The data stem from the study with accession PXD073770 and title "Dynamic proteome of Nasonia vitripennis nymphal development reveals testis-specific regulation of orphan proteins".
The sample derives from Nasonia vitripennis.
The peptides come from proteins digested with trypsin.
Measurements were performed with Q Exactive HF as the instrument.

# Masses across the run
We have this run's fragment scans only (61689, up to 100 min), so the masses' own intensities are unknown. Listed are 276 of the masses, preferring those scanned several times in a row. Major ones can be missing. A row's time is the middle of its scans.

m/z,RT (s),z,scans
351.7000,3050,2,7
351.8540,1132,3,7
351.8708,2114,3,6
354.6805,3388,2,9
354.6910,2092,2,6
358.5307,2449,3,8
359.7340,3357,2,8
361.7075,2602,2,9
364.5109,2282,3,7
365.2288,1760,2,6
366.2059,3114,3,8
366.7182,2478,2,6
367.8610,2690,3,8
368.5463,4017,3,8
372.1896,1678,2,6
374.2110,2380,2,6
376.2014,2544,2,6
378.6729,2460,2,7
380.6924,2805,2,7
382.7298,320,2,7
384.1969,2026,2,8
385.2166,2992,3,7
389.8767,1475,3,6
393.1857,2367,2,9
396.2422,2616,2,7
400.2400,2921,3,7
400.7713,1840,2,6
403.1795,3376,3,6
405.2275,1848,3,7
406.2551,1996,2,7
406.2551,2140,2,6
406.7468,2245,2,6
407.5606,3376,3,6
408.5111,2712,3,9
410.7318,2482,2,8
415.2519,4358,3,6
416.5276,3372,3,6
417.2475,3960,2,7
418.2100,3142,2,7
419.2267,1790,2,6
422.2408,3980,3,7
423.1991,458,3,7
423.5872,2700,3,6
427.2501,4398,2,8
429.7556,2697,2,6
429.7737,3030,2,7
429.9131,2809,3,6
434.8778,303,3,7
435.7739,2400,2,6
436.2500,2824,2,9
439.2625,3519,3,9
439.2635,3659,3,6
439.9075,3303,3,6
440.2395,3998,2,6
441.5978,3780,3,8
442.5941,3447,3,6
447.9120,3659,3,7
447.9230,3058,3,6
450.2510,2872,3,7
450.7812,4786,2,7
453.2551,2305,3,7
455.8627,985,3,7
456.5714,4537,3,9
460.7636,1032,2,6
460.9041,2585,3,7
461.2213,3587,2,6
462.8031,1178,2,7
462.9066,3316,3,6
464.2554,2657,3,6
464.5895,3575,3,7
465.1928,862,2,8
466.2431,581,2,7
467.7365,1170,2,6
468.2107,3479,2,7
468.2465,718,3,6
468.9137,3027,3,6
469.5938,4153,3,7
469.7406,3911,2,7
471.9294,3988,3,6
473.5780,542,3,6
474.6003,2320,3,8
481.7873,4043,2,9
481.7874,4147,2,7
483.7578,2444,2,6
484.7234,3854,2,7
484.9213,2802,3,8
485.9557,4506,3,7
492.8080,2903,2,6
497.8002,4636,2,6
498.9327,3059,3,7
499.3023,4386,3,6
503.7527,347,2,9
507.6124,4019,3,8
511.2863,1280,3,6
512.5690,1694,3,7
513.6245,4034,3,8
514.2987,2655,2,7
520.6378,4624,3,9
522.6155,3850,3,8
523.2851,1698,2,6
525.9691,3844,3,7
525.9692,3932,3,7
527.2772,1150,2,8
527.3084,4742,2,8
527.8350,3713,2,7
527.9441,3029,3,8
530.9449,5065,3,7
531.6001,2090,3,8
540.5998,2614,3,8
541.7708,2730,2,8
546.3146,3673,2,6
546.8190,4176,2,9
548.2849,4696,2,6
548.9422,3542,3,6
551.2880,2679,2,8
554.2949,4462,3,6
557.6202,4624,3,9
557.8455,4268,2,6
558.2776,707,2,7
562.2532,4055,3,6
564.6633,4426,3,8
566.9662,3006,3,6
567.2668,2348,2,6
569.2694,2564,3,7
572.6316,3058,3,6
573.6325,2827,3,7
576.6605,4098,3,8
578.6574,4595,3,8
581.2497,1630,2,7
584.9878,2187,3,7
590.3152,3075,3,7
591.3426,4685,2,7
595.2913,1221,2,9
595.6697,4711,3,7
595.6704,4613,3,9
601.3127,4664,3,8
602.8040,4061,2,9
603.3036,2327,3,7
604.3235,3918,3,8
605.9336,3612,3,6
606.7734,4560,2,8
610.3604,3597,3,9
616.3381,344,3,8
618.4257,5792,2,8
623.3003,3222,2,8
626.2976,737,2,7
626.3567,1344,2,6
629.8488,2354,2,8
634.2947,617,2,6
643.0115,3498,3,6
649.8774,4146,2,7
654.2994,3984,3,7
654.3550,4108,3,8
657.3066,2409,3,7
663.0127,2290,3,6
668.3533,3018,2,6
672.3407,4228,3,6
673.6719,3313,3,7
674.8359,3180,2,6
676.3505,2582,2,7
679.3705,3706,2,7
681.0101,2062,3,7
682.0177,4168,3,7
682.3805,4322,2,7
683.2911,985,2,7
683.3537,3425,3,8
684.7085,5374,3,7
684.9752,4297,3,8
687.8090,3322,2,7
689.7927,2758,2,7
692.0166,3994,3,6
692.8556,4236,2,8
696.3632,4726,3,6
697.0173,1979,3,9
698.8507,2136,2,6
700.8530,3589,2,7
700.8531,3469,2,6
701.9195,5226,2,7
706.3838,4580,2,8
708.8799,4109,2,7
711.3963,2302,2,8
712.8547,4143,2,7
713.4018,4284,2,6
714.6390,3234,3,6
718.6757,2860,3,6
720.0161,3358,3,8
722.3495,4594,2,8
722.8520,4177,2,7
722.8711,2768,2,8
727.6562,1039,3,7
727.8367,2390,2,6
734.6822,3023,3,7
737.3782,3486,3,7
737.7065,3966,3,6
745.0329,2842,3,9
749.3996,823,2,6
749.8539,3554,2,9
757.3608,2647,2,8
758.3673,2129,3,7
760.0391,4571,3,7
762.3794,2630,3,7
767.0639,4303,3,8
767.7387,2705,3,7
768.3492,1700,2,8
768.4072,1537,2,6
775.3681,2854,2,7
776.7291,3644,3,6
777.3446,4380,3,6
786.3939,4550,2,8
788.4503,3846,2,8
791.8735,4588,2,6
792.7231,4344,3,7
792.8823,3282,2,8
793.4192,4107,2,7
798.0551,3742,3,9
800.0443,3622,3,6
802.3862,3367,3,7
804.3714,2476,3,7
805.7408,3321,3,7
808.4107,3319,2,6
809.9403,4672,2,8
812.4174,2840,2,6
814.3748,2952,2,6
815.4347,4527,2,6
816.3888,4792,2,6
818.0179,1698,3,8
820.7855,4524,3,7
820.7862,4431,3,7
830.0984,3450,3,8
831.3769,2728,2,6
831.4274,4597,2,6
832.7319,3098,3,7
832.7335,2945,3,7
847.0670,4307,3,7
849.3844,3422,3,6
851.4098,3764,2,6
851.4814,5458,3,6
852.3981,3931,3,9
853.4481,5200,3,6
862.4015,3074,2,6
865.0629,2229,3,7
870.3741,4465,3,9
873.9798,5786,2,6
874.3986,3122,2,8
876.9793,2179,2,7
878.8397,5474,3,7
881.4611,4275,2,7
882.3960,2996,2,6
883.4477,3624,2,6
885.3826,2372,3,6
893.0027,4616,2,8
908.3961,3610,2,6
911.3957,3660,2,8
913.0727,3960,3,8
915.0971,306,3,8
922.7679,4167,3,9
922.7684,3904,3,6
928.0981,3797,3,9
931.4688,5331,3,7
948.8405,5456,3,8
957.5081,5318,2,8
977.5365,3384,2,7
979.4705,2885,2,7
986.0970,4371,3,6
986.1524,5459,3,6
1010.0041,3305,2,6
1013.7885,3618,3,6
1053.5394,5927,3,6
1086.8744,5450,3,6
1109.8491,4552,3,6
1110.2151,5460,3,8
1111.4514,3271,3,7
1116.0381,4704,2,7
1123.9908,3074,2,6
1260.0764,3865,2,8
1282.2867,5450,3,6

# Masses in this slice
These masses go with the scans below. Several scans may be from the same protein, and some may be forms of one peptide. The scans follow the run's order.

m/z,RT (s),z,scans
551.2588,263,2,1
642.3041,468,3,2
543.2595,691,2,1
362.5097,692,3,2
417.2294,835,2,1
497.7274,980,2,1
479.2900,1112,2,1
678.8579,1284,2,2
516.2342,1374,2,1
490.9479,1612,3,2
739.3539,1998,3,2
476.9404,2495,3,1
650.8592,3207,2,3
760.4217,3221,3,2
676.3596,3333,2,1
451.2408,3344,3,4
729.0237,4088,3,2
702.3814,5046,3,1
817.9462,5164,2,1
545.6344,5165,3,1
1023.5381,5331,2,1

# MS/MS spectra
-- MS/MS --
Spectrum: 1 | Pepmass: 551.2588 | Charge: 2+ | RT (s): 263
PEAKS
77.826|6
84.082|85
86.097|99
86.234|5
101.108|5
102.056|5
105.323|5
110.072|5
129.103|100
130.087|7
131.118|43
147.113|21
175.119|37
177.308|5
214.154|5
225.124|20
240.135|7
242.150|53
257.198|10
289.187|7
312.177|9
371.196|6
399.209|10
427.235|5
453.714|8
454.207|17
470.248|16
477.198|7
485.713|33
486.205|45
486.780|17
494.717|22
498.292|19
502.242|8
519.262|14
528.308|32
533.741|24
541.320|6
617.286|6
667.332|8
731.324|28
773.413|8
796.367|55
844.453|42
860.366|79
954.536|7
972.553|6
Match: IQENM(ox)ASHR (prob. 0.99)
Protein: La protein homolog (100121050, A0A7M7IYU5)
Peak identities: 86.10 is L/I immonium; 860.37 is y7+; 796.37 is y7-CH4SO+; 242.15 is b2+; 486.21 is y8-NH3++; 175.12 is y1+; 485.71 is y8-H2O++; 731.32 is y6+; 494.72 is y8++; 225.12 is b2-NH3+; 470.25 is y4+; 519.26 is parent-CH4SO++; 399.21 is y3+; 312.18 is y2+; 667.33 is y6-CH4SO+; 617.29 is y5+; 371.20 is b3+; 110.07 is H immonium; 102.06 is E immonium; 214.15 is a2+
Likely interfering peptide: KKAEAAAAAAAK [z=2] - 147.11 is y1+; 257.20 is b2+; 289.19 is y3+; 773.41 is y9+; 844.45 is y10+; 954.54 is b11+; 972.55 is y11+

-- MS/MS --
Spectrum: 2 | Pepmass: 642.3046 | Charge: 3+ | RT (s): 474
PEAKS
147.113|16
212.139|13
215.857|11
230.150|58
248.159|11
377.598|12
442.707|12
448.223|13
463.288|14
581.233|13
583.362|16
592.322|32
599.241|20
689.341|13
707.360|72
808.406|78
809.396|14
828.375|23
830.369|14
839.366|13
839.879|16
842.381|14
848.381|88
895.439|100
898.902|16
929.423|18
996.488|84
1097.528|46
Match: KTPDEQETTSTDESKTK (prob. 0.99)
Protein: PBZ-type domain-containing protein (A0A7M7LJQ6)
Peak identities: 895.44 is y8+; 848.38 is y15++; 996.49 is y9+; 808.41 is y7+; 707.36 is y6+; 230.15 is b2+; 1097.53 is y10+; 828.38 is b7+; 929.42 is b8+; 898.90 is y16++; 147.11 is y1+; 830.37 is b15-H2O++; 463.29 is y4+; 212.14 is b2-H2O+; 689.34 is y6-H2O+; 448.22 is y8++; 248.16 is y2+

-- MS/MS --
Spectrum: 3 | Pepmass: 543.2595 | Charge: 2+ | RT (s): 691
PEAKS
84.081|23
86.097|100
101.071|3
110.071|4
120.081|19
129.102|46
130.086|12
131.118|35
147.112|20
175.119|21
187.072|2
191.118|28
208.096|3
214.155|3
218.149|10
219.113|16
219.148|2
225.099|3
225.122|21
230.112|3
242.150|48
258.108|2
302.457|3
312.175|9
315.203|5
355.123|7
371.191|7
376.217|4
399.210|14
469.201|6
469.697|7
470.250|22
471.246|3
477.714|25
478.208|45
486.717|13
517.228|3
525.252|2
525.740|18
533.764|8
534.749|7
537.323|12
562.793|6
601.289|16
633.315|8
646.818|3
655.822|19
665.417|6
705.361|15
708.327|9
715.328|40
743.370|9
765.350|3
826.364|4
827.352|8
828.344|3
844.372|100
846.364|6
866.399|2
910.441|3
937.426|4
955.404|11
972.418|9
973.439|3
Against scan 1, this peptide measures about 16.00 Da lighter. The peaks in common include scan 1's b2+, b3+, y1+, y2+, y3+ and y4+. Shifted by that mass, divided by the ion's charge: that scan's y5+ to 601.29, y6+ to 715.33, y7+ to 844.37, y8++ to 486.72.
Match: IQENMASHR (prob. 0.99)
Protein: La protein homolog (100121050, A0A7M7IYU5)
Peak identities: 86.10 is L/I immonium; 844.37 is y7+; 242.15 is b2+; 478.21 is y8-NH3++; 715.33 is y6+; 477.71 is y8-H2O++; 470.25 is y4+; 175.12 is y1+; 225.12 is b2-NH3+; 601.29 is y5+; 399.21 is y3+; 486.72 is y8++; 955.40 is y8-NH3+; 972.42 is y8+; 312.18 is y2+; 827.35 is y7-NH3+; 371.19 is b3+; 534.75 is parent-NH3++; 110.07 is H immonium; 826.36 is y7-H2O+; 101.07 is Q immonium; 214.16 is a2+; 225.10 is int(SH); 230.11 is int(QE-CO); 258.11 is int(QE)
Likely interfering peptide: RTFSTDGTAK [z=2] - 147.11 is y1+; 218.15 is y2+; 376.22 is y4+; 708.33 is b6+; 765.35 is b7+; 866.40 is b8+

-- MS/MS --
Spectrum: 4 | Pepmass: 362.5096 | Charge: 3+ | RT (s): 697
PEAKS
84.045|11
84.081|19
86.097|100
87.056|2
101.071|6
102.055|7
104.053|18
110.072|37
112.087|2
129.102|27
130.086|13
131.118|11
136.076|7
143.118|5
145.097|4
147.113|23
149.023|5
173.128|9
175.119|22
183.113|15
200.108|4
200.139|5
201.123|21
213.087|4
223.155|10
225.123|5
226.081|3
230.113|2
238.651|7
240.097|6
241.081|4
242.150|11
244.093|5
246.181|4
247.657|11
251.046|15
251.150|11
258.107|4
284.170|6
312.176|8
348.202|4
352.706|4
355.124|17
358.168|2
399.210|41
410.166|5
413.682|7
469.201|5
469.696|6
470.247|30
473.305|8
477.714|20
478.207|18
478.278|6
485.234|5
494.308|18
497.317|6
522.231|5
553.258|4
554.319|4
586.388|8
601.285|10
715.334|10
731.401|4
The same neutral mass as scan 3, at another charge and at about the same time. Recurring here: scan 3's b2+, y1+, y2+, y3+, y4+, y5+ and y6+.
Match: IQENMASHR (prob. 0.99)
Protein: La protein homolog (100121050, A0A7M7IYU5)
Peak identities: 86.10 is L/I immonium; 399.21 is y3+; 110.07 is H immonium; 470.25 is y4+; 175.12 is y1+; 477.71 is y8-H2O++; 478.21 is y8-NH3++; 104.05 is M immonium; 84.05 is E-H2O immonium; 242.15 is b2+; 601.29 is y5+; 715.33 is y6+; 312.18 is y2+; 102.06 is E immonium; 413.68 is y7-H2O++; 101.07 is Q immonium; 240.10 is int(QE-H2O); 485.23 is b4+; 225.12 is b2-NH3+; 244.09 is int(EN); 258.11 is int(QE); 200.11 is y3++; 226.08 is int(EN-H2O); 230.11 is int(QE-CO); 87.06 is N immonium; 112.09 is R-NH3 immonium; 358.17 is y6++

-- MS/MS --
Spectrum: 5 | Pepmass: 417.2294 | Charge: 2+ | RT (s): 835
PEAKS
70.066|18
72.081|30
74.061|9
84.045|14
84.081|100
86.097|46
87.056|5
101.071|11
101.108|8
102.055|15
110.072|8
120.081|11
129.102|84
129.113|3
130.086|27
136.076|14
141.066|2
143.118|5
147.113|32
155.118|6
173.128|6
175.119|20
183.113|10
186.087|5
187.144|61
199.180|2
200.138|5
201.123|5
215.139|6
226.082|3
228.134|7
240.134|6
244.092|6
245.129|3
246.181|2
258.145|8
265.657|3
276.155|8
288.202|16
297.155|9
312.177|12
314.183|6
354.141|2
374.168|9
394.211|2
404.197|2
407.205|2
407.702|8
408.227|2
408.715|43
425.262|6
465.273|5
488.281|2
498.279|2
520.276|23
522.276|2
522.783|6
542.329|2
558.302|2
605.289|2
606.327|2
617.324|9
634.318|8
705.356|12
Match: KANPFEK (prob. 0.99)
Protein: PBZ-type domain-containing protein (A0A7M7LJQ6)
Peak identities: 84.08 is K-NH3 immonium; 129.10 is y1-H2O+; 408.72 is parent-NH3++; 147.11 is y1+; 130.09 is y1-NH3+; 520.28 is y4+; 70.07 is P immonium; 102.06 is E immonium; 84.05 is E-H2O immonium; 705.36 is y6+; 120.08 is F immonium; 183.11 is b2-NH3+; 374.17 is int(PFE); 297.16 is b3-NH3+; 258.15 is y2-H2O+; 634.32 is y5+; 101.11 is a1+; 276.16 is y2+; 314.18 is b3+; 200.14 is b2+; 87.06 is N immonium; 408.23 is parent-H2O++; 394.21 is b4-NH3+; 558.30 is b5+

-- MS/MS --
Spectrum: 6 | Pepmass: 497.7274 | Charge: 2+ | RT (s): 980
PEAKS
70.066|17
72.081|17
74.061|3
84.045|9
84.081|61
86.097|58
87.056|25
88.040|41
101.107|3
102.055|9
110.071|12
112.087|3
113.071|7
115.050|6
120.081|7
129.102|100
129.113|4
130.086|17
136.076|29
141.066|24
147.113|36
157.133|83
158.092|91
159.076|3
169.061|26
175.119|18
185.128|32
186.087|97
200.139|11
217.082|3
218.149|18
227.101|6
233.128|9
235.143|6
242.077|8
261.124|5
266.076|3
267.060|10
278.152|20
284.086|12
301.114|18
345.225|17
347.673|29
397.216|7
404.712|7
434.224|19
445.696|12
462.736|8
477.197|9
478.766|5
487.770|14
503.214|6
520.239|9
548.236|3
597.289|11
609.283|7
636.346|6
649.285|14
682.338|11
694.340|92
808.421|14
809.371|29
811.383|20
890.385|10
Match: NADPYSEAK (prob. 0.99)
Protein: PBZ-type domain-containing protein (A0A7M7LJQ6)
Peak identities: 129.10 is y1-H2O+; 186.09 is b2+; 694.34 is y6+; 158.09 is a2+; 84.08 is K-NH3 immonium; 88.04 is D immonium; 147.11 is y1+; 347.67 is y6++; 809.37 is y7+; 136.08 is Y immonium; 169.06 is b2-NH3+; 87.06 is a1+; 434.22 is y4+; 301.11 is b3+; 218.15 is y2+; 130.09 is y1-NH3+; 70.07 is P immonium; 284.09 is b3-NH3+; 597.29 is y5+; 200.14 is y2-H2O+; 84.05 is E-H2O immonium; 102.06 is E immonium; 233.13 is int(PY-CO); 477.20 is int(PYSE); 261.12 is int(PY); 101.11 is K immonium; 217.08 is int(SE); 548.24 is int(PYSEA)

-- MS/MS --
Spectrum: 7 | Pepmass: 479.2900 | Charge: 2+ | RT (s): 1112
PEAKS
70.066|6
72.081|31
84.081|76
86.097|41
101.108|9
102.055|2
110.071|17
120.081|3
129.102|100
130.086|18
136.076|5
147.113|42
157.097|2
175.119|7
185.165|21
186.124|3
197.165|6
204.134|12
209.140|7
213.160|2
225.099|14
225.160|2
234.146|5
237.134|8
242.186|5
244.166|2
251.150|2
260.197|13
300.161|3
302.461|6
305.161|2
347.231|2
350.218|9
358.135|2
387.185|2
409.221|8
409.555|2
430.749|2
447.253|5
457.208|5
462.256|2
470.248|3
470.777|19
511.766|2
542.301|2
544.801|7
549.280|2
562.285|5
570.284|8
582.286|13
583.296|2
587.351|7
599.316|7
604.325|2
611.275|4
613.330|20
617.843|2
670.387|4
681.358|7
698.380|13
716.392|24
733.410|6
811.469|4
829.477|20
Match: KLENNVLK (prob. 0.99)
Protein: La protein homolog (100121050, A0A7M7IYU5)
Peak identities: 129.10 is y1-H2O+; 84.08 is K-NH3 immonium; 147.11 is y1+; 86.10 is L/I immonium; 72.08 is V immonium; 716.39 is y6+; 829.48 is y7+; 470.78 is parent-NH3++; 130.09 is y1-NH3+; 698.38 is b6+; 260.20 is y2+; 582.29 is b5-NH3+; 101.11 is a1+; 599.32 is b5+; 587.35 is y5+; 681.36 is b6-NH3+; 242.19 is b2+; 670.39 is a6+; 811.47 is b7+; 300.16 is b5++; 225.16 is b2-NH3+; 102.06 is E immonium; 358.14 is int(ENN)
Likely interfering peptide: SHSALDISK [z=2] - 225.10 is b2+; 234.15 is y2+; 347.23 is y3+; 462.26 is y4+; 611.28 is b6+; 733.41 is y7+

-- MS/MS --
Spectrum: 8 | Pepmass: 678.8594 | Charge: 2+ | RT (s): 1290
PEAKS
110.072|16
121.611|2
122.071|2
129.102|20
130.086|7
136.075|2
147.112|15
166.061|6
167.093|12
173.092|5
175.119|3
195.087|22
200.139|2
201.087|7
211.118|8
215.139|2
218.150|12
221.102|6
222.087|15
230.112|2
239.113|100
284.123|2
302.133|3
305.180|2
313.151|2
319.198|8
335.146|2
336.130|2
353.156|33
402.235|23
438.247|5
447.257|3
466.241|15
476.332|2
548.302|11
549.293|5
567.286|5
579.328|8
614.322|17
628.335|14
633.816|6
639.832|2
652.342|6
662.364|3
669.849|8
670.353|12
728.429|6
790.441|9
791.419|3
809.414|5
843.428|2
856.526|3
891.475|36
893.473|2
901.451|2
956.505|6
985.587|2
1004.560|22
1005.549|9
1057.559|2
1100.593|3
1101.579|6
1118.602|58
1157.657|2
Match: THNITLETQTAK (prob. 0.99)
Protein: PBZ-type domain-containing protein (A0A7M7LJQ6)
Peak identities: 239.11 is b2+; 1118.60 is y10+; 891.48 is y8+; 353.16 is b3+; 1004.56 is y9+; 129.10 is y1-H2O+; 110.07 is H immonium; 147.11 is y1+; 466.24 is b4+; 628.34 is y11++; 670.35 is parent-NH3++; 218.15 is y2+; 548.30 is y5+; 211.12 is a2+; 319.20 is y3+; 669.85 is parent-H2O++; 130.09 is y1-NH3+; 1101.58 is y10-NH3+; 221.10 is b2-H2O+; 809.41 is b7+; 567.29 is b5+; 438.25 is a4+; 173.09 is int(TA); 662.36 is b6-H2O+; 447.26 is y4+; 1100.59 is y10-H2O+; 335.15 is b3-H2O+; 200.14 is y2-H2O+; 336.13 is b3-NH3+; 215.14 is int(IT); 230.11 is int(TQ)

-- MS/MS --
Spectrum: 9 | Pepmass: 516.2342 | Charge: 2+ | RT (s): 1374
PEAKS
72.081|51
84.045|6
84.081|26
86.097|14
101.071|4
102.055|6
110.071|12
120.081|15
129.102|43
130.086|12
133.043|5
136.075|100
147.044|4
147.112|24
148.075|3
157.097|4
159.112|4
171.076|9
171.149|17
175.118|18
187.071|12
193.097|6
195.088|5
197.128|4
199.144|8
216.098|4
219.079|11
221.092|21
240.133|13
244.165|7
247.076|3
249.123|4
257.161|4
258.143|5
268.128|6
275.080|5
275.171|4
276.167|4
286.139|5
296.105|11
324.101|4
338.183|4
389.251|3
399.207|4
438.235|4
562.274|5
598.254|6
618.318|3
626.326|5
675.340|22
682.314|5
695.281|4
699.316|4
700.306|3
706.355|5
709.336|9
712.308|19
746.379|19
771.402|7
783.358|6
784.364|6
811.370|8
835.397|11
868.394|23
Match: YGVNC(cam)YQK (prob. 0.99)
Protein: PBZ-type domain-containing protein (A0A7M7LJQ6)
Peak identities: 136.08 is Y immonium; 72.08 is V immonium; 129.10 is y1-H2O+; 84.08 is K-NH3 immonium; 147.11 is y1+; 868.39 is y7+; 221.09 is b2+; 712.31 is y5+; 130.09 is y1-NH3+; 296.11 is int(C(cam)Y-CO); 811.37 is y6+; 598.25 is y4+; 84.05 is Q-NH3 immonium; 193.10 is a2+; 258.14 is y2-NH3+; 275.08 is int(NC(cam)); 133.04 is C(cam) immonium; 438.24 is y3+; 275.17 is y2+; 695.28 is y5-NH3+; 324.10 is int(C(cam)Y); 101.07 is Q immonium; 157.10 is int(GV); 257.16 is y2-H2O+
Likely interfering peptide: EGVAGNDITR [z=2] - 175.12 is y1+; 187.07 is b2+; 276.17 is y2+; 286.14 is b3+; 389.25 is y3+; 618.32 is y5+; 675.34 is y6+; 746.38 is y7+

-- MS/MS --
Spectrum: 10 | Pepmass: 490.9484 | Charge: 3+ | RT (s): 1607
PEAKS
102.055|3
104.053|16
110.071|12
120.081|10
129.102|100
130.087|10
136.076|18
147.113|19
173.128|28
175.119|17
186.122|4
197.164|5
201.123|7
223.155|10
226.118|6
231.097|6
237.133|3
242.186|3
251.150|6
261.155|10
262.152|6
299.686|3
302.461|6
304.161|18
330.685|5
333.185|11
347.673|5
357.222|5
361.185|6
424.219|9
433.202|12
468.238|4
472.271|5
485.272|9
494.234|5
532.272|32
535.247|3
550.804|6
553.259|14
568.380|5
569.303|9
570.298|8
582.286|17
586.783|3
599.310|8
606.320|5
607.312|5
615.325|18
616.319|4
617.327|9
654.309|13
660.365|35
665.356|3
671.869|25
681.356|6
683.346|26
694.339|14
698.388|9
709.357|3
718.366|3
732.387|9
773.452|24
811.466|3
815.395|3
Compared with scan 7, this peptide measures about 513.26 Da heavier. The peaks in common include scan 7's b2+, b5+, b6+ and b7+. Shifted by that mass: that scan's y1+ to 660.37 (y5+ here), y2+ to 773.45 (y6+ here).
Match: KLENNVLKVEER (prob. 0.99)
Protein: La protein homolog (100121050, A0A7M7IYU5)
Peak identities: 660.37 is y5+; 532.27 is y4+; 671.87 is y11++; 773.45 is y6+; 615.33 is y10++; 304.16 is y2+; 582.29 is b5-NH3+; 175.12 is y1+; 433.20 is y3+; 485.27 is b4+; 698.39 is b6+; 599.31 is b5+; 681.36 is b6-NH3+; 550.80 is y9++; 330.69 is y5++; 606.32 is y10-H2O++; 102.06 is E immonium; 242.19 is b2+; 811.47 is b7+
Likely interfering peptide: SIRPDNMTEYNK [z=3] - 147.11 is y1+; 201.12 is b2+; 261.16 is y2+; 357.22 is b3+; 424.22 is y3+; 553.26 is y4+; 569.30 is b5+; 654.31 is y5+; 683.35 is b6+

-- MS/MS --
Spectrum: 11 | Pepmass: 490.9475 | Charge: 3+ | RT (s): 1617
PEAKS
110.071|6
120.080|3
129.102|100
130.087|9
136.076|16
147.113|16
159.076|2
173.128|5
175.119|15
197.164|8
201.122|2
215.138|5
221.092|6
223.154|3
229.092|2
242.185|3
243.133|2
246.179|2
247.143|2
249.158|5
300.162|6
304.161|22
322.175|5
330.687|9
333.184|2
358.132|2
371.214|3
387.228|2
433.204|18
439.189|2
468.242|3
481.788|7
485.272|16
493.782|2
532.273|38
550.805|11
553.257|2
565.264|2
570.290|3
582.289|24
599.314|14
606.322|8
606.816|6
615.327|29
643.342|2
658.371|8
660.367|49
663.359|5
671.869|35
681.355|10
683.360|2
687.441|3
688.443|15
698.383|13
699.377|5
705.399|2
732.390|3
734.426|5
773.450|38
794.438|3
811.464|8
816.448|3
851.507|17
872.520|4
Same precursor as scan 10 and at about the same time. The peaks in common include scan 10's y3+, y4+, y5+, y5++, y6+, y9++, y10++ and y11++.
Match: KLENNVLKVEER (prob. 0.99)
Protein: La protein homolog (100121050, A0A7M7IYU5)
Peak identities: 660.37 is y5+; 773.45 is y6+; 532.27 is y4+; 671.87 is y11++; 615.33 is y10++; 582.29 is b5-NH3+; 304.16 is y2+; 433.20 is y3+; 485.27 is b4+; 175.12 is y1+; 599.31 is b5+; 698.38 is b6+; 550.81 is y9++; 681.36 is b6-NH3+; 330.69 is y5++; 606.32 is y10-H2O++; 811.46 is b7+; 606.82 is y10-NH3++; 300.16 is b5++; 215.14 is int(LE-CO); 663.36 is y11-NH3++; 322.18 is y5-NH3++; 872.52 is y7+; 242.19 is b2+; 794.44 is b7-NH3+; 468.24 is b4-NH3+; 387.23 is y6++; 493.78 is y8++; 229.09 is int(NN); 243.13 is int(LE); 643.34 is y5-NH3+

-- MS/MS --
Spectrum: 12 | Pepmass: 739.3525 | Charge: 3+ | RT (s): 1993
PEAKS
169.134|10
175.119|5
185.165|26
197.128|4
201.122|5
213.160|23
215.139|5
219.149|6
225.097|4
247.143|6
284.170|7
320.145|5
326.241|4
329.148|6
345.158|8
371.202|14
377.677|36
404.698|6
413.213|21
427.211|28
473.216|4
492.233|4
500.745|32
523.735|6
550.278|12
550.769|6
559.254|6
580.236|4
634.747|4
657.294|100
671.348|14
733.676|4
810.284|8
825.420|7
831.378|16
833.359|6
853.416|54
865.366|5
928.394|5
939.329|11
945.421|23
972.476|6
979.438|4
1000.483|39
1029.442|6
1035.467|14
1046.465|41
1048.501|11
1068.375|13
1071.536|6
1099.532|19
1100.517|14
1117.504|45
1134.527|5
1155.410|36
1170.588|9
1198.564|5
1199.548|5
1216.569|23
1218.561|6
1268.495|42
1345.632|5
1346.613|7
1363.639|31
Match: DRPSSNPVFVATNC(cam)SNVSHK (prob. 0.99)
Protein: PBZ-type domain-containing protein (A0A7M7LJQ6)
Peak identities: 657.29 is b6+; 853.42 is b8+; 1117.50 is y10+; 1046.47 is y9+; 1000.48 is b9+; 377.68 is b7++; 500.75 is b9++; 1363.64 is y12+; 427.21 is b8++; 1216.57 is y11+; 945.42 is y8+; 831.38 is y7+; 371.20 is y3+; 671.35 is y6+; 1035.47 is b19++; 550.28 is b10++; 169.13 is int(PV-CO); 1170.59 is b11+; 825.42 is a8+; 1346.61 is y12-NH3+; 284.17 is y2+; 523.74 is y9++; 219.15 is int(VF-CO); 559.25 is y10++; 247.14 is int(VF); 1029.44 is y9-NH3+; 329.15 is b6++; 928.39 is y8-NH3+; 1199.55 is y11-NH3+; 1198.56 is y11-H2O+; 1345.63 is y12-H2O+; 320.15 is b6-H2O++; 225.10 is int(SH); 733.68 is parent-NH3+++; 492.23 is b9-NH3++; 473.22 is y8++; 197.13 is int(PV)

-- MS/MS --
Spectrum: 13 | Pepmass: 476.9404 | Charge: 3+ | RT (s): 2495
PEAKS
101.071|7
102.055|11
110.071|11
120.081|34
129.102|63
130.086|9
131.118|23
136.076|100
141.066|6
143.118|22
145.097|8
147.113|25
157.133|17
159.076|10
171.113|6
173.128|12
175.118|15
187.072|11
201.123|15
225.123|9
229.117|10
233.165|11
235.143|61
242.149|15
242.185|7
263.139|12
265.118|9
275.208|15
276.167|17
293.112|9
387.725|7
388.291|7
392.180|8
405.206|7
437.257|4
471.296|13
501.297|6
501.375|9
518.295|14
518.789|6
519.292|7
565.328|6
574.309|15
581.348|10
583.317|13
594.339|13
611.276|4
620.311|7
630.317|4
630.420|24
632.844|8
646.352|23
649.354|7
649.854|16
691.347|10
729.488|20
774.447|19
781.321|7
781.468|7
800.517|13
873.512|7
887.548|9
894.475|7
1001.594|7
Match: LQGENSAVELLKK (prob. 0.99)
Protein: La protein homolog (100121050, A0A7M7IYU5)
Peak identities: 129.10 is y1-H2O+; 147.11 is y1+; 630.42 is y5+; 729.49 is y6+; 649.85 is y12-NH3++; 275.21 is y2+; 242.15 is b2+; 594.34 is y11++; 800.52 is y7+; 102.06 is E immonium; 130.09 is y1-NH3+; 225.12 is b2-NH3+; 887.55 is y8+; 501.38 is y4+; 632.84 is b12-H2O++; 388.29 is y3+; 101.07 is Q immonium; 649.35 is y12-H2O++; 1001.59 is y9+; 501.30 is y9++; 611.28 is b6-H2O+

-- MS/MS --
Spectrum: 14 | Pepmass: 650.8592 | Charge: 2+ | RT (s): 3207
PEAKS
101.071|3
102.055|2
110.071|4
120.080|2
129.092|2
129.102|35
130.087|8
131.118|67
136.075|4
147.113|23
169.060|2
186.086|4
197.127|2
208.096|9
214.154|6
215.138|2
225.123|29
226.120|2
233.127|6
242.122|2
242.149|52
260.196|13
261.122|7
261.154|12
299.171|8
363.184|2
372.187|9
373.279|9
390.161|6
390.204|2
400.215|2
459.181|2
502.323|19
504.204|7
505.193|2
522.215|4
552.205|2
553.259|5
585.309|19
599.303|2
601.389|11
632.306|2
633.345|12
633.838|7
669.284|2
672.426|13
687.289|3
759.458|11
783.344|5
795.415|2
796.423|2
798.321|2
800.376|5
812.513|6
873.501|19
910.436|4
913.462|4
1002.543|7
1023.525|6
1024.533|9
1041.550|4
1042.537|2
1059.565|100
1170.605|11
Against scan 13, this peptide measures about 128.10 Da lighter. Shared peaks include that scan's b2+ and y1+. Shifted by that mass: that scan's y3+ to 260.20 (y2+ here), y4+ to 373.28 (y3+ here), y5+ to 502.32 (y4+ here), y6+ to 601.39 (y5+ here), y7+ to 672.43 (y6+ here).
Match: LQGENSAVELLK (prob. 0.99)
Protein: La protein homolog (100121050, A0A7M7IYU5)
Peak identities: 1059.57 is y10+; 242.15 is b2+; 129.10 is y1-H2O+; 225.12 is b2-NH3+; 147.11 is y1+; 502.32 is y4+; 873.50 is y8+; 585.31 is y11-H2O++; 672.43 is y6+; 260.20 is y2+; 601.39 is y5+; 759.46 is y7+; 1170.61 is y11-NH3+; 372.19 is int(NSAV); 373.28 is y3+; 299.17 is b3+; 130.09 is y1-NH3+; 1002.54 is y9+; 214.15 is a2+; 186.09 is int(QG); 1041.55 is y10-H2O+; 101.07 is Q immonium; 1042.54 is y10-NH3+; 102.06 is E immonium

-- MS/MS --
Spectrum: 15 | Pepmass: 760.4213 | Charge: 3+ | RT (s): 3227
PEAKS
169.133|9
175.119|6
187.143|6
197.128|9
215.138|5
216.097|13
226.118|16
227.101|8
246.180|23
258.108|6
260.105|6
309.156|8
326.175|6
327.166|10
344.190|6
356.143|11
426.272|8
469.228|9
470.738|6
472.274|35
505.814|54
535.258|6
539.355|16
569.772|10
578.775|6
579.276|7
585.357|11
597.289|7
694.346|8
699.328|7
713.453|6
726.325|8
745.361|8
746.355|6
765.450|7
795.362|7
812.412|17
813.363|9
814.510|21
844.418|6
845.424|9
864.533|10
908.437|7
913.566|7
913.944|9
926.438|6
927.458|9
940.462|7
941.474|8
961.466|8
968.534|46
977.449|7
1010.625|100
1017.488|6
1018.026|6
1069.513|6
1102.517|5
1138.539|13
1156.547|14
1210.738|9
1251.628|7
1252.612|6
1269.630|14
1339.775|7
Match: TNKPEEIQESLPVTKLPEVK (prob. 0.99)
Protein: PBZ-type domain-containing protein (A0A7M7LJQ6)
Peak identities: 1010.63 is y9+; 505.81 is y9++; 968.53 is y17++; 472.27 is y4+; 246.18 is y2+; 814.51 is y7+; 812.41 is b7+; 539.36 is int(PVTKL); 1269.63 is b11+; 1156.55 is b10+; 216.10 is b2+; 1138.54 is b10-H2O+; 585.36 is y5+; 356.14 is int(PEE); 327.17 is b3-NH3+; 569.77 is b10-H2O++; 169.13 is int(PV-CO); 1210.74 is y11+; 197.13 is int(PV); 469.23 is int(PEEI); 726.33 is int(PEEIQE); 227.10 is int(PE); 426.27 is int(PVTK); 699.33 is b6+; 1339.78 is y12+; 913.57 is y8+; 940.46 is b8+; 597.29 is int(PEEIQ); 1251.63 is b11-H2O+; 579.28 is b10++ isotope; 344.19 is b3+; 470.74 is b8++; 535.26 is b9++; 258.11 is int(QE); 713.45 is y6+; 1252.61 is b11-NH3+; 578.78 is b10++; 1069.51 is b9+

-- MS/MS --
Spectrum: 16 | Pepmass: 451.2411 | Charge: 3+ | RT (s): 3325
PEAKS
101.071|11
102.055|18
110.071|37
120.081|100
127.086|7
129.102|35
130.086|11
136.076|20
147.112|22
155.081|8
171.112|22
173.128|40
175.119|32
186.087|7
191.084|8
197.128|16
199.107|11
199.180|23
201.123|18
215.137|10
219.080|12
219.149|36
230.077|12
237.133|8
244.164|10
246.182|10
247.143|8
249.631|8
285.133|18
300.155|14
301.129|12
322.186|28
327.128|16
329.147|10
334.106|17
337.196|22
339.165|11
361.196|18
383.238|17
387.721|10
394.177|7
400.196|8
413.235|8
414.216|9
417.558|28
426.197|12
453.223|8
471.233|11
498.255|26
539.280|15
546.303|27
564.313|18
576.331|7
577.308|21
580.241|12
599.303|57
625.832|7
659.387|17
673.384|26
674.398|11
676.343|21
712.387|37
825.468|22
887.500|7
Match: TPGGDVLLTHWR (prob. 0.99)
Protein: PBZ-type domain-containing protein (A0A7M7LJQ6)
Peak identities: 599.30 is y4+; 110.07 is H immonium; 712.39 is y5+; 175.12 is y1+; 417.56 is y11+++; 498.26 is y3+; 171.11 is a2+; 825.47 is y6+; 577.31 is y10++; 361.20 is y2+; 327.13 is int(PGGD); 539.28 is int(PGGDVL); 300.16 is y4++; 426.20 is int(PGGDV); 230.08 is int(GGD); 199.11 is b2+; 329.15 is int(GGDV); 413.24 is y6++; 249.63 is y3++; 625.83 is y11++
Likely interfering peptide: FVM(ox)ADILYHVK [z=3] - 147.11 is y1+; 246.18 is y2+; 247.14 is b2+; 383.24 is y3+; 394.18 is b3+; 546.30 is y4+; 580.24 is b5+; 659.39 is y5+; 887.50 is y7+

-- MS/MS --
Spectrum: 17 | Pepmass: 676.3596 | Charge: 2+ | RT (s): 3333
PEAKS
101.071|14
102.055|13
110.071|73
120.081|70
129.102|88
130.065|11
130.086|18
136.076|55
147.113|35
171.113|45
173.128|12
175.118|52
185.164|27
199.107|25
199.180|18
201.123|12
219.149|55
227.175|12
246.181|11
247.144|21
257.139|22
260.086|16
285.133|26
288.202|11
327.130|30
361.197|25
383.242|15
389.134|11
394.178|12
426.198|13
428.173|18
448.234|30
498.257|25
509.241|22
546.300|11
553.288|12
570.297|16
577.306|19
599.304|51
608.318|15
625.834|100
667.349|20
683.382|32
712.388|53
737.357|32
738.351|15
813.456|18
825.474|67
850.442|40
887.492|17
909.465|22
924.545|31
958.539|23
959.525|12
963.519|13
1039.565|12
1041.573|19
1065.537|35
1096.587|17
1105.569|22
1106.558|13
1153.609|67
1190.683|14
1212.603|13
Same neutral mass as scan 16, in a different charge state and at about the same time. Recurring here: scan 16's y1+, y2+, y3+, y4+, y5+, y6+, y10++ and y11++.
Match: TPGGDVLLTHWR (prob. 0.99)
Protein: PBZ-type domain-containing protein (A0A7M7LJQ6)
Peak identities: 625.83 is y11++; 110.07 is H immonium; 825.47 is y6+; 1153.61 is y10+; 712.39 is y5+; 175.12 is y1+; 599.30 is y4+; 171.11 is a2+; 924.55 is y7+; 327.13 is int(PGGD); 361.20 is y2+; 498.26 is y3+; 199.11 is b2+; 667.35 is parent-H2O++; 577.31 is y10++; 199.18 is int(LL-CO); 428.17 is b5+; 1096.59 is y9+; 426.20 is int(PGGDV); 1039.57 is y8+; 227.18 is int(LL)

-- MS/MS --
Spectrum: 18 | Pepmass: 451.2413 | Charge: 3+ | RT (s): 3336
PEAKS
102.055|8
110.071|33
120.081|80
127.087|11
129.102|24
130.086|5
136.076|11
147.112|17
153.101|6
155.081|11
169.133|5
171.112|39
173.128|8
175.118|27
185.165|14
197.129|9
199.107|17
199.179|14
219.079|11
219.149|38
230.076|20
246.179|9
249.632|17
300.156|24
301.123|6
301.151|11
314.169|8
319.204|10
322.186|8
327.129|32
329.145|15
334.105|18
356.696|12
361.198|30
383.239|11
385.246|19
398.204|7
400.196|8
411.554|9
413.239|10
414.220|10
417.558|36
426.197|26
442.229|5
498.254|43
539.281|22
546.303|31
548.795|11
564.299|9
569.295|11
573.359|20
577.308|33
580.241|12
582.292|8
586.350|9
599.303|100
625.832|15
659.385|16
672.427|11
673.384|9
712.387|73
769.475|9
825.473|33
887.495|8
The same precursor as scan 16 and at about the same time. Recurring here: that scan's y4+, y4++, y5+, y6+, y6++, y10++, y11++ and y11+++.
Match: TPGGDVLLTHWR (prob. 0.99)
Protein: PBZ-type domain-containing protein (A0A7M7LJQ6)
Peak identities: 599.30 is y4+; 712.39 is y5+; 498.25 is y3+; 171.11 is a2+; 417.56 is y11+++; 825.47 is y6+; 577.31 is y10++; 110.07 is H immonium; 327.13 is int(PGGD); 361.20 is y2+; 175.12 is y1+; 426.20 is int(PGGDV); 300.16 is y4++; 539.28 is int(PGGDVL); 230.08 is int(GGD); 199.11 is b2+; 249.63 is y3++; 625.83 is y11++; 329.15 is int(GGDV); 356.70 is y5++; 548.80 is y9++; 155.08 is int(PG); 127.09 is int(PG-CO); 413.24 is y6++
Likely interfering peptide: FVM(ox)ADILYHVK [z=3] - 147.11 is y1+; 246.18 is y2+; 383.24 is y3+; 546.30 is y4+; 580.24 is b5+; 659.39 is y5+; 887.50 is y7+

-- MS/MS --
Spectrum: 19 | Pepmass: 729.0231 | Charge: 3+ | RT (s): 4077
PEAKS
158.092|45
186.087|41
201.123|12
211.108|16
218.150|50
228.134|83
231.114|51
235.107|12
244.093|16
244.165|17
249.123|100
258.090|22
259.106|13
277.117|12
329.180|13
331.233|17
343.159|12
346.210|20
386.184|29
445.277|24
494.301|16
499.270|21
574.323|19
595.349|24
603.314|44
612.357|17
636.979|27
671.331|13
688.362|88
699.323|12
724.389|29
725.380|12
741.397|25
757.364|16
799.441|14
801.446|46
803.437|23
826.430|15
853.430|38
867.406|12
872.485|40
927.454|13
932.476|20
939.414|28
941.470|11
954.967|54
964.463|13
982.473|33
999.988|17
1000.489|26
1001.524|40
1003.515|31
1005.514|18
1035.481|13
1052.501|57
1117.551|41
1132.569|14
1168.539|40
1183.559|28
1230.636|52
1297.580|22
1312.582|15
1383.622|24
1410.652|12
Match: EFPC(cam)KLLEGEEEETYLAK (prob. 0.90)
Protein: La protein homolog (100121050, A0A7M7IYU5)
Peak identities: 249.12 is a2+; 954.97 is y16++; 218.15 is y2+; 1168.54 is y10+; 853.43 is y7+; 982.47 is y8+; 724.39 is y6+; 386.18 is int(PC(cam)K); 636.98 is y16+++; 1000.49 is b8-NH3+; 741.40 is int(PC(cam)KLLE); 595.35 is y5+; 1297.58 is y11+; 499.27 is int(PC(cam)KL); 612.36 is int(PC(cam)KLL); 331.23 is y3+; 494.30 is y4+; 757.36 is b6-H2O+; 826.43 is y14++; 259.11 is b2-H2O+; 964.46 is y8-H2O+; 277.12 is b2+; 1410.65 is y12+; 201.12 is y2-NH3+
Likely interfering peptide: NATAVTHEDLMEAINEVQAK [z=3] - 186.09 is b2+; 346.21 is y3+; 445.28 is y4+; 574.32 is y5+; 688.36 is y6+; 801.45 is y7+; 872.49 is y8+; 939.41 is b9+; 1001.52 is y9+; 1052.50 is b10+; 1132.57 is y10+; 1312.58 is b12+; 1383.62 is b13+

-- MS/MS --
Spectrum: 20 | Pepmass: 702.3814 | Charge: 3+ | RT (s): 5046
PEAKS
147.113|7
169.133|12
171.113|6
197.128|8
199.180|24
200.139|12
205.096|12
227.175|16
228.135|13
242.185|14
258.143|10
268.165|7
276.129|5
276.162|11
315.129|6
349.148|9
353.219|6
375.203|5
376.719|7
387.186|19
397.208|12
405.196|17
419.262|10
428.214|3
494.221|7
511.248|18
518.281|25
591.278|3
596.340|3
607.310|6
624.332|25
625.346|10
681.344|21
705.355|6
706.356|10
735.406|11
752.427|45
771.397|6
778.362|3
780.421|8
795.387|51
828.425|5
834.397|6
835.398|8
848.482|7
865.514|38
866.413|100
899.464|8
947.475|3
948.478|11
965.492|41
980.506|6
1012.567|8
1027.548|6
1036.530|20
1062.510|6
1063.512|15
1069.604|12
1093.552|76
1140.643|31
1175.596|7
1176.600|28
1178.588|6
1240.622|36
Match: IKPVAENIFGAVANYLEEK (prob. 0.99)
Protein: PBZ-type domain-containing protein (A0A7M7LJQ6)
Peak identities: 1093.55 is y10+; 795.39 is y6+; 752.43 is b7+; 965.49 is y8+; 865.51 is b8+; 1240.62 is y11+; 1140.64 is b11+; 624.33 is int(PVAENI); 518.28 is y4+; 681.34 is y5+; 1036.53 is y9+; 387.19 is y3-H2O+; 511.25 is int(PVAEN); 405.20 is y3+; 242.19 is b2+; 228.14 is int(NI); 397.21 is int(PVAE); 1069.60 is b10+; 169.13 is int(PV-CO); 200.14 is int(NI-CO); 205.10 is int(FG); 735.41 is b7-NH3+; 258.14 is y2-H2O+; 349.15 is int(ANY); 197.13 is int(PV); 848.48 is b8-NH3+; 268.17 is int(PVA); 376.72 is b7++; 147.11 is y1+; 315.13 is int(AEN); 171.11 is int(VA); 375.20 is int(NIF); 778.36 is y6-NH3+; 947.48 is y8-H2O+; 428.21 is int(AENI)

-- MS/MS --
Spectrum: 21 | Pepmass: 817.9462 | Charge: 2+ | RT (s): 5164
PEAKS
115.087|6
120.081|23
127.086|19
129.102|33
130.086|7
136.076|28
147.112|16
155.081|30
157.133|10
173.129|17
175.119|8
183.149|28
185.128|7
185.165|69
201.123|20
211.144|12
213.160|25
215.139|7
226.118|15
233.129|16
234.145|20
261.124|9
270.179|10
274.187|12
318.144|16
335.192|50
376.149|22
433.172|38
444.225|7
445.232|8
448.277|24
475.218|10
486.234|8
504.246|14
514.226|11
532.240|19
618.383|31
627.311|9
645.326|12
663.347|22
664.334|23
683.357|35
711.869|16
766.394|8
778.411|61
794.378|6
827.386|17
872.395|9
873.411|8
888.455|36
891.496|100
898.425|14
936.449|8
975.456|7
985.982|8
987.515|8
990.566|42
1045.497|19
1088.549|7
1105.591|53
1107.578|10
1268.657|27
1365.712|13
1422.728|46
Match: LVGPYDVLC(cam)GLITSK (prob. 0.99)
Protein: PBZ-type domain-containing protein (A0A7M7LJQ6)
Peak identities: 891.50 is y8+; 185.17 is a2+; 778.41 is y7+; 1105.59 is y10+; 335.19 is y3+; 1422.73 is y13+; 990.57 is y9+; 433.17 is int(GPYD); 683.36 is y12++; 129.10 is y1-H2O+; 618.38 is y6+; 155.08 is int(GP); 136.08 is Y immonium; 1268.66 is y11+; 213.16 is b2+; 448.28 is y4+; 376.15 is int(PYD); 234.15 is y2+; 127.09 is int(GP-CO); 147.11 is y1+; 233.13 is int(PY-CO); 318.14 is int(GPY); 711.87 is y13++; 1365.71 is y12+; 645.33 is b6+; 475.22 is int(PYDV); 270.18 is b3+; 261.12 is int(PY); 627.31 is b6-H2O+; 444.23 is int(LC(cam)GL); 215.14 is int(IT); 130.09 is y1-NH3+

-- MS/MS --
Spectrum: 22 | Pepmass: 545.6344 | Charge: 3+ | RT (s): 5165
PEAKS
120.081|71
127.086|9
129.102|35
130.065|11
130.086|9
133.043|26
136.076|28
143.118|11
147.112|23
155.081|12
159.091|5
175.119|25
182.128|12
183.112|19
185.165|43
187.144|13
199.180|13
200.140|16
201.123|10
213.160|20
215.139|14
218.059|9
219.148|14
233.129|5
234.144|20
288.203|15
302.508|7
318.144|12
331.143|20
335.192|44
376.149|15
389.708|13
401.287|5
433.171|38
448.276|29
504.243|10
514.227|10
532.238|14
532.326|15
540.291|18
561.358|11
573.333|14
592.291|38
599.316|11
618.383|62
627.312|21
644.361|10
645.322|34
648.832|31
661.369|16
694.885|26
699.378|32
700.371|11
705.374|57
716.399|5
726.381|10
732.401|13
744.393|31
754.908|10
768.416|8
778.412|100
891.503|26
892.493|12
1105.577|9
Same neutral mass as scan 21, in a different charge state and at about the same time. The peaks in common include scan 21's y1+, y2+, y3+, y4+, y6+, y7+, y8+ and y10+.
Match: LVGPYDVLC(cam)GLITSK (prob. 0.99)
Protein: PBZ-type domain-containing protein (A0A7M7LJQ6)
Peak identities: 778.41 is y7+; 618.38 is y6+; 335.19 is y3+; 185.17 is a2+; 433.17 is int(GPYD); 129.10 is y1-H2O+; 645.32 is b6+; 744.39 is b7+; 448.28 is y4+; 136.08 is Y immonium; 891.50 is y8+; 133.04 is C(cam) immonium; 147.11 is y1+; 627.31 is b6-H2O+; 331.14 is int(LC(cam)G); 213.16 is b2+; 234.14 is y2+; 376.15 is int(PYD); 389.71 is y7++; 318.14 is int(GPY); 561.36 is y5+; 726.38 is b7-H2O+; 130.09 is y1-NH3+; 1105.58 is y10+; 716.40 is a7+

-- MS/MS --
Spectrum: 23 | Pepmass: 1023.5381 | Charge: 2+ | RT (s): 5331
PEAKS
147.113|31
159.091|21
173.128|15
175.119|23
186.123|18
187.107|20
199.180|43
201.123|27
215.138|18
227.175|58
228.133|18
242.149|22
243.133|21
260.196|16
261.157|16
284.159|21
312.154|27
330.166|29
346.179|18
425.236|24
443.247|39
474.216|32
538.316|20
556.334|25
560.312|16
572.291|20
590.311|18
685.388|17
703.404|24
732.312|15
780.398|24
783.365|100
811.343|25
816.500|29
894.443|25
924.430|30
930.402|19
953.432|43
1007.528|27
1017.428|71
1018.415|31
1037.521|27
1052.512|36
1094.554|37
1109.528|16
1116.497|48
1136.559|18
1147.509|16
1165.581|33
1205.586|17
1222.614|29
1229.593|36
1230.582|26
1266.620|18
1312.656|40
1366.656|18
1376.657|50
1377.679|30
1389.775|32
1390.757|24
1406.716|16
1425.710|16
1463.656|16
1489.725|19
Match: LLISELFLVSM(ox)PNDFYK at M+1 (prob. 0.99)
Protein: PBZ-type domain-containing protein (A0A7M7LJQ6)
Peak identities: 783.37 is y6+; 1017.43 is y8+; 227.18 is b2+; 1376.66 is y11+; 1116.50 is y9+; 199.18 is a2+; 953.43 is y8-CH4SO+; 1312.66 is y11-CH4SO+; 443.25 is int(LISE); 1229.59 is y10+; 1165.58 is y10-CH4SO+; 147.11 is y1+; 330.17 is int(ISE); 816.50 is b7+; 312.15 is int(ISE-H2O); 556.33 is b5+; 538.32 is b5-H2O+; 1489.73 is y12+; 930.40 is y7+

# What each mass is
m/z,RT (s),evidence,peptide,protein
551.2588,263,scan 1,IQENM(ox)ASHR,La protein homolog (A0A7M7IYU5)
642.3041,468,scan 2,KTPDEQETTSTDESKTK,PBZ-type domain-containing protein (A0A7M7LJQ6)
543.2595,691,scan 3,IQENMASHR,La protein homolog (A0A7M7IYU5)
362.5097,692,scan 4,IQENMASHR,La protein homolog (A0A7M7IYU5)
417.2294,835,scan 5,KANPFEK,PBZ-type domain-containing protein (A0A7M7LJQ6)
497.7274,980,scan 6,NADPYSEAK,PBZ-type domain-containing protein (A0A7M7LJQ6)
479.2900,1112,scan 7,KLENNVLK,La protein homolog (A0A7M7IYU5)
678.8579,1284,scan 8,THNITLETQTAK,PBZ-type domain-containing protein (A0A7M7LJQ6)
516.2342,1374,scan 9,YGVNC(cam)YQK,PBZ-type domain-containing protein (A0A7M7LJQ6)
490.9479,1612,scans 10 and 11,KLENNVLKVEER,La protein homolog (A0A7M7IYU5)
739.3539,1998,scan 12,DRPSSNPVFVATNC(cam)SNVSHK,PBZ-type domain-containing protein (A0A7M7LJQ6)
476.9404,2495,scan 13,LQGENSAVELLKK,La protein homolog (A0A7M7IYU5)
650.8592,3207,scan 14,LQGENSAVELLK,La protein homolog (A0A7M7IYU5)
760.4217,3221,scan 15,TNKPEEIQESLPVTKLPEVK,PBZ-type domain-containing protein (A0A7M7LJQ6)
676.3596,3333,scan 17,TPGGDVLLTHWR,PBZ-type domain-containing protein (A0A7M7LJQ6)
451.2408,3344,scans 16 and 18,TPGGDVLLTHWR,PBZ-type domain-containing protein (A0A7M7LJQ6)
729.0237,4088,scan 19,EFPC(cam)KLLEGEEEETYLAK,La protein homolog (A0A7M7IYU5)
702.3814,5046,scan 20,IKPVAENIFGAVANYLEEK,PBZ-type domain-containing protein (A0A7M7LJQ6)
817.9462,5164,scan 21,LVGPYDVLC(cam)GLITSK,PBZ-type domain-containing protein (A0A7M7LJQ6)
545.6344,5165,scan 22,LVGPYDVLC(cam)GLITSK,PBZ-type domain-containing protein (A0A7M7LJQ6)
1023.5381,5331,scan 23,LLISELFLVSM(ox)PNDFYK at M+1,PBZ-type domain-containing protein (A0A7M7LJQ6)

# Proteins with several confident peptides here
- Scans 1, 3, 4, 7, 10, 11, 13, 14 and 19: 6 peptides of La protein homolog (100121050, A0A7M7IYU5). These scans cover residues 330-380 of its 414 residues.
- Scans 2, 5, 6, 8, 9, 12, 15, 16, 17, 18, 20, 21, 22 and 23: 11 peptides of PBZ-type domain-containing protein (A0A7M7LJQ6). These scans cover residues 24-31, 62-78, 167-186, 199-224, 248-274, 301-339, 342-348 and 364-375 of its 521 residues.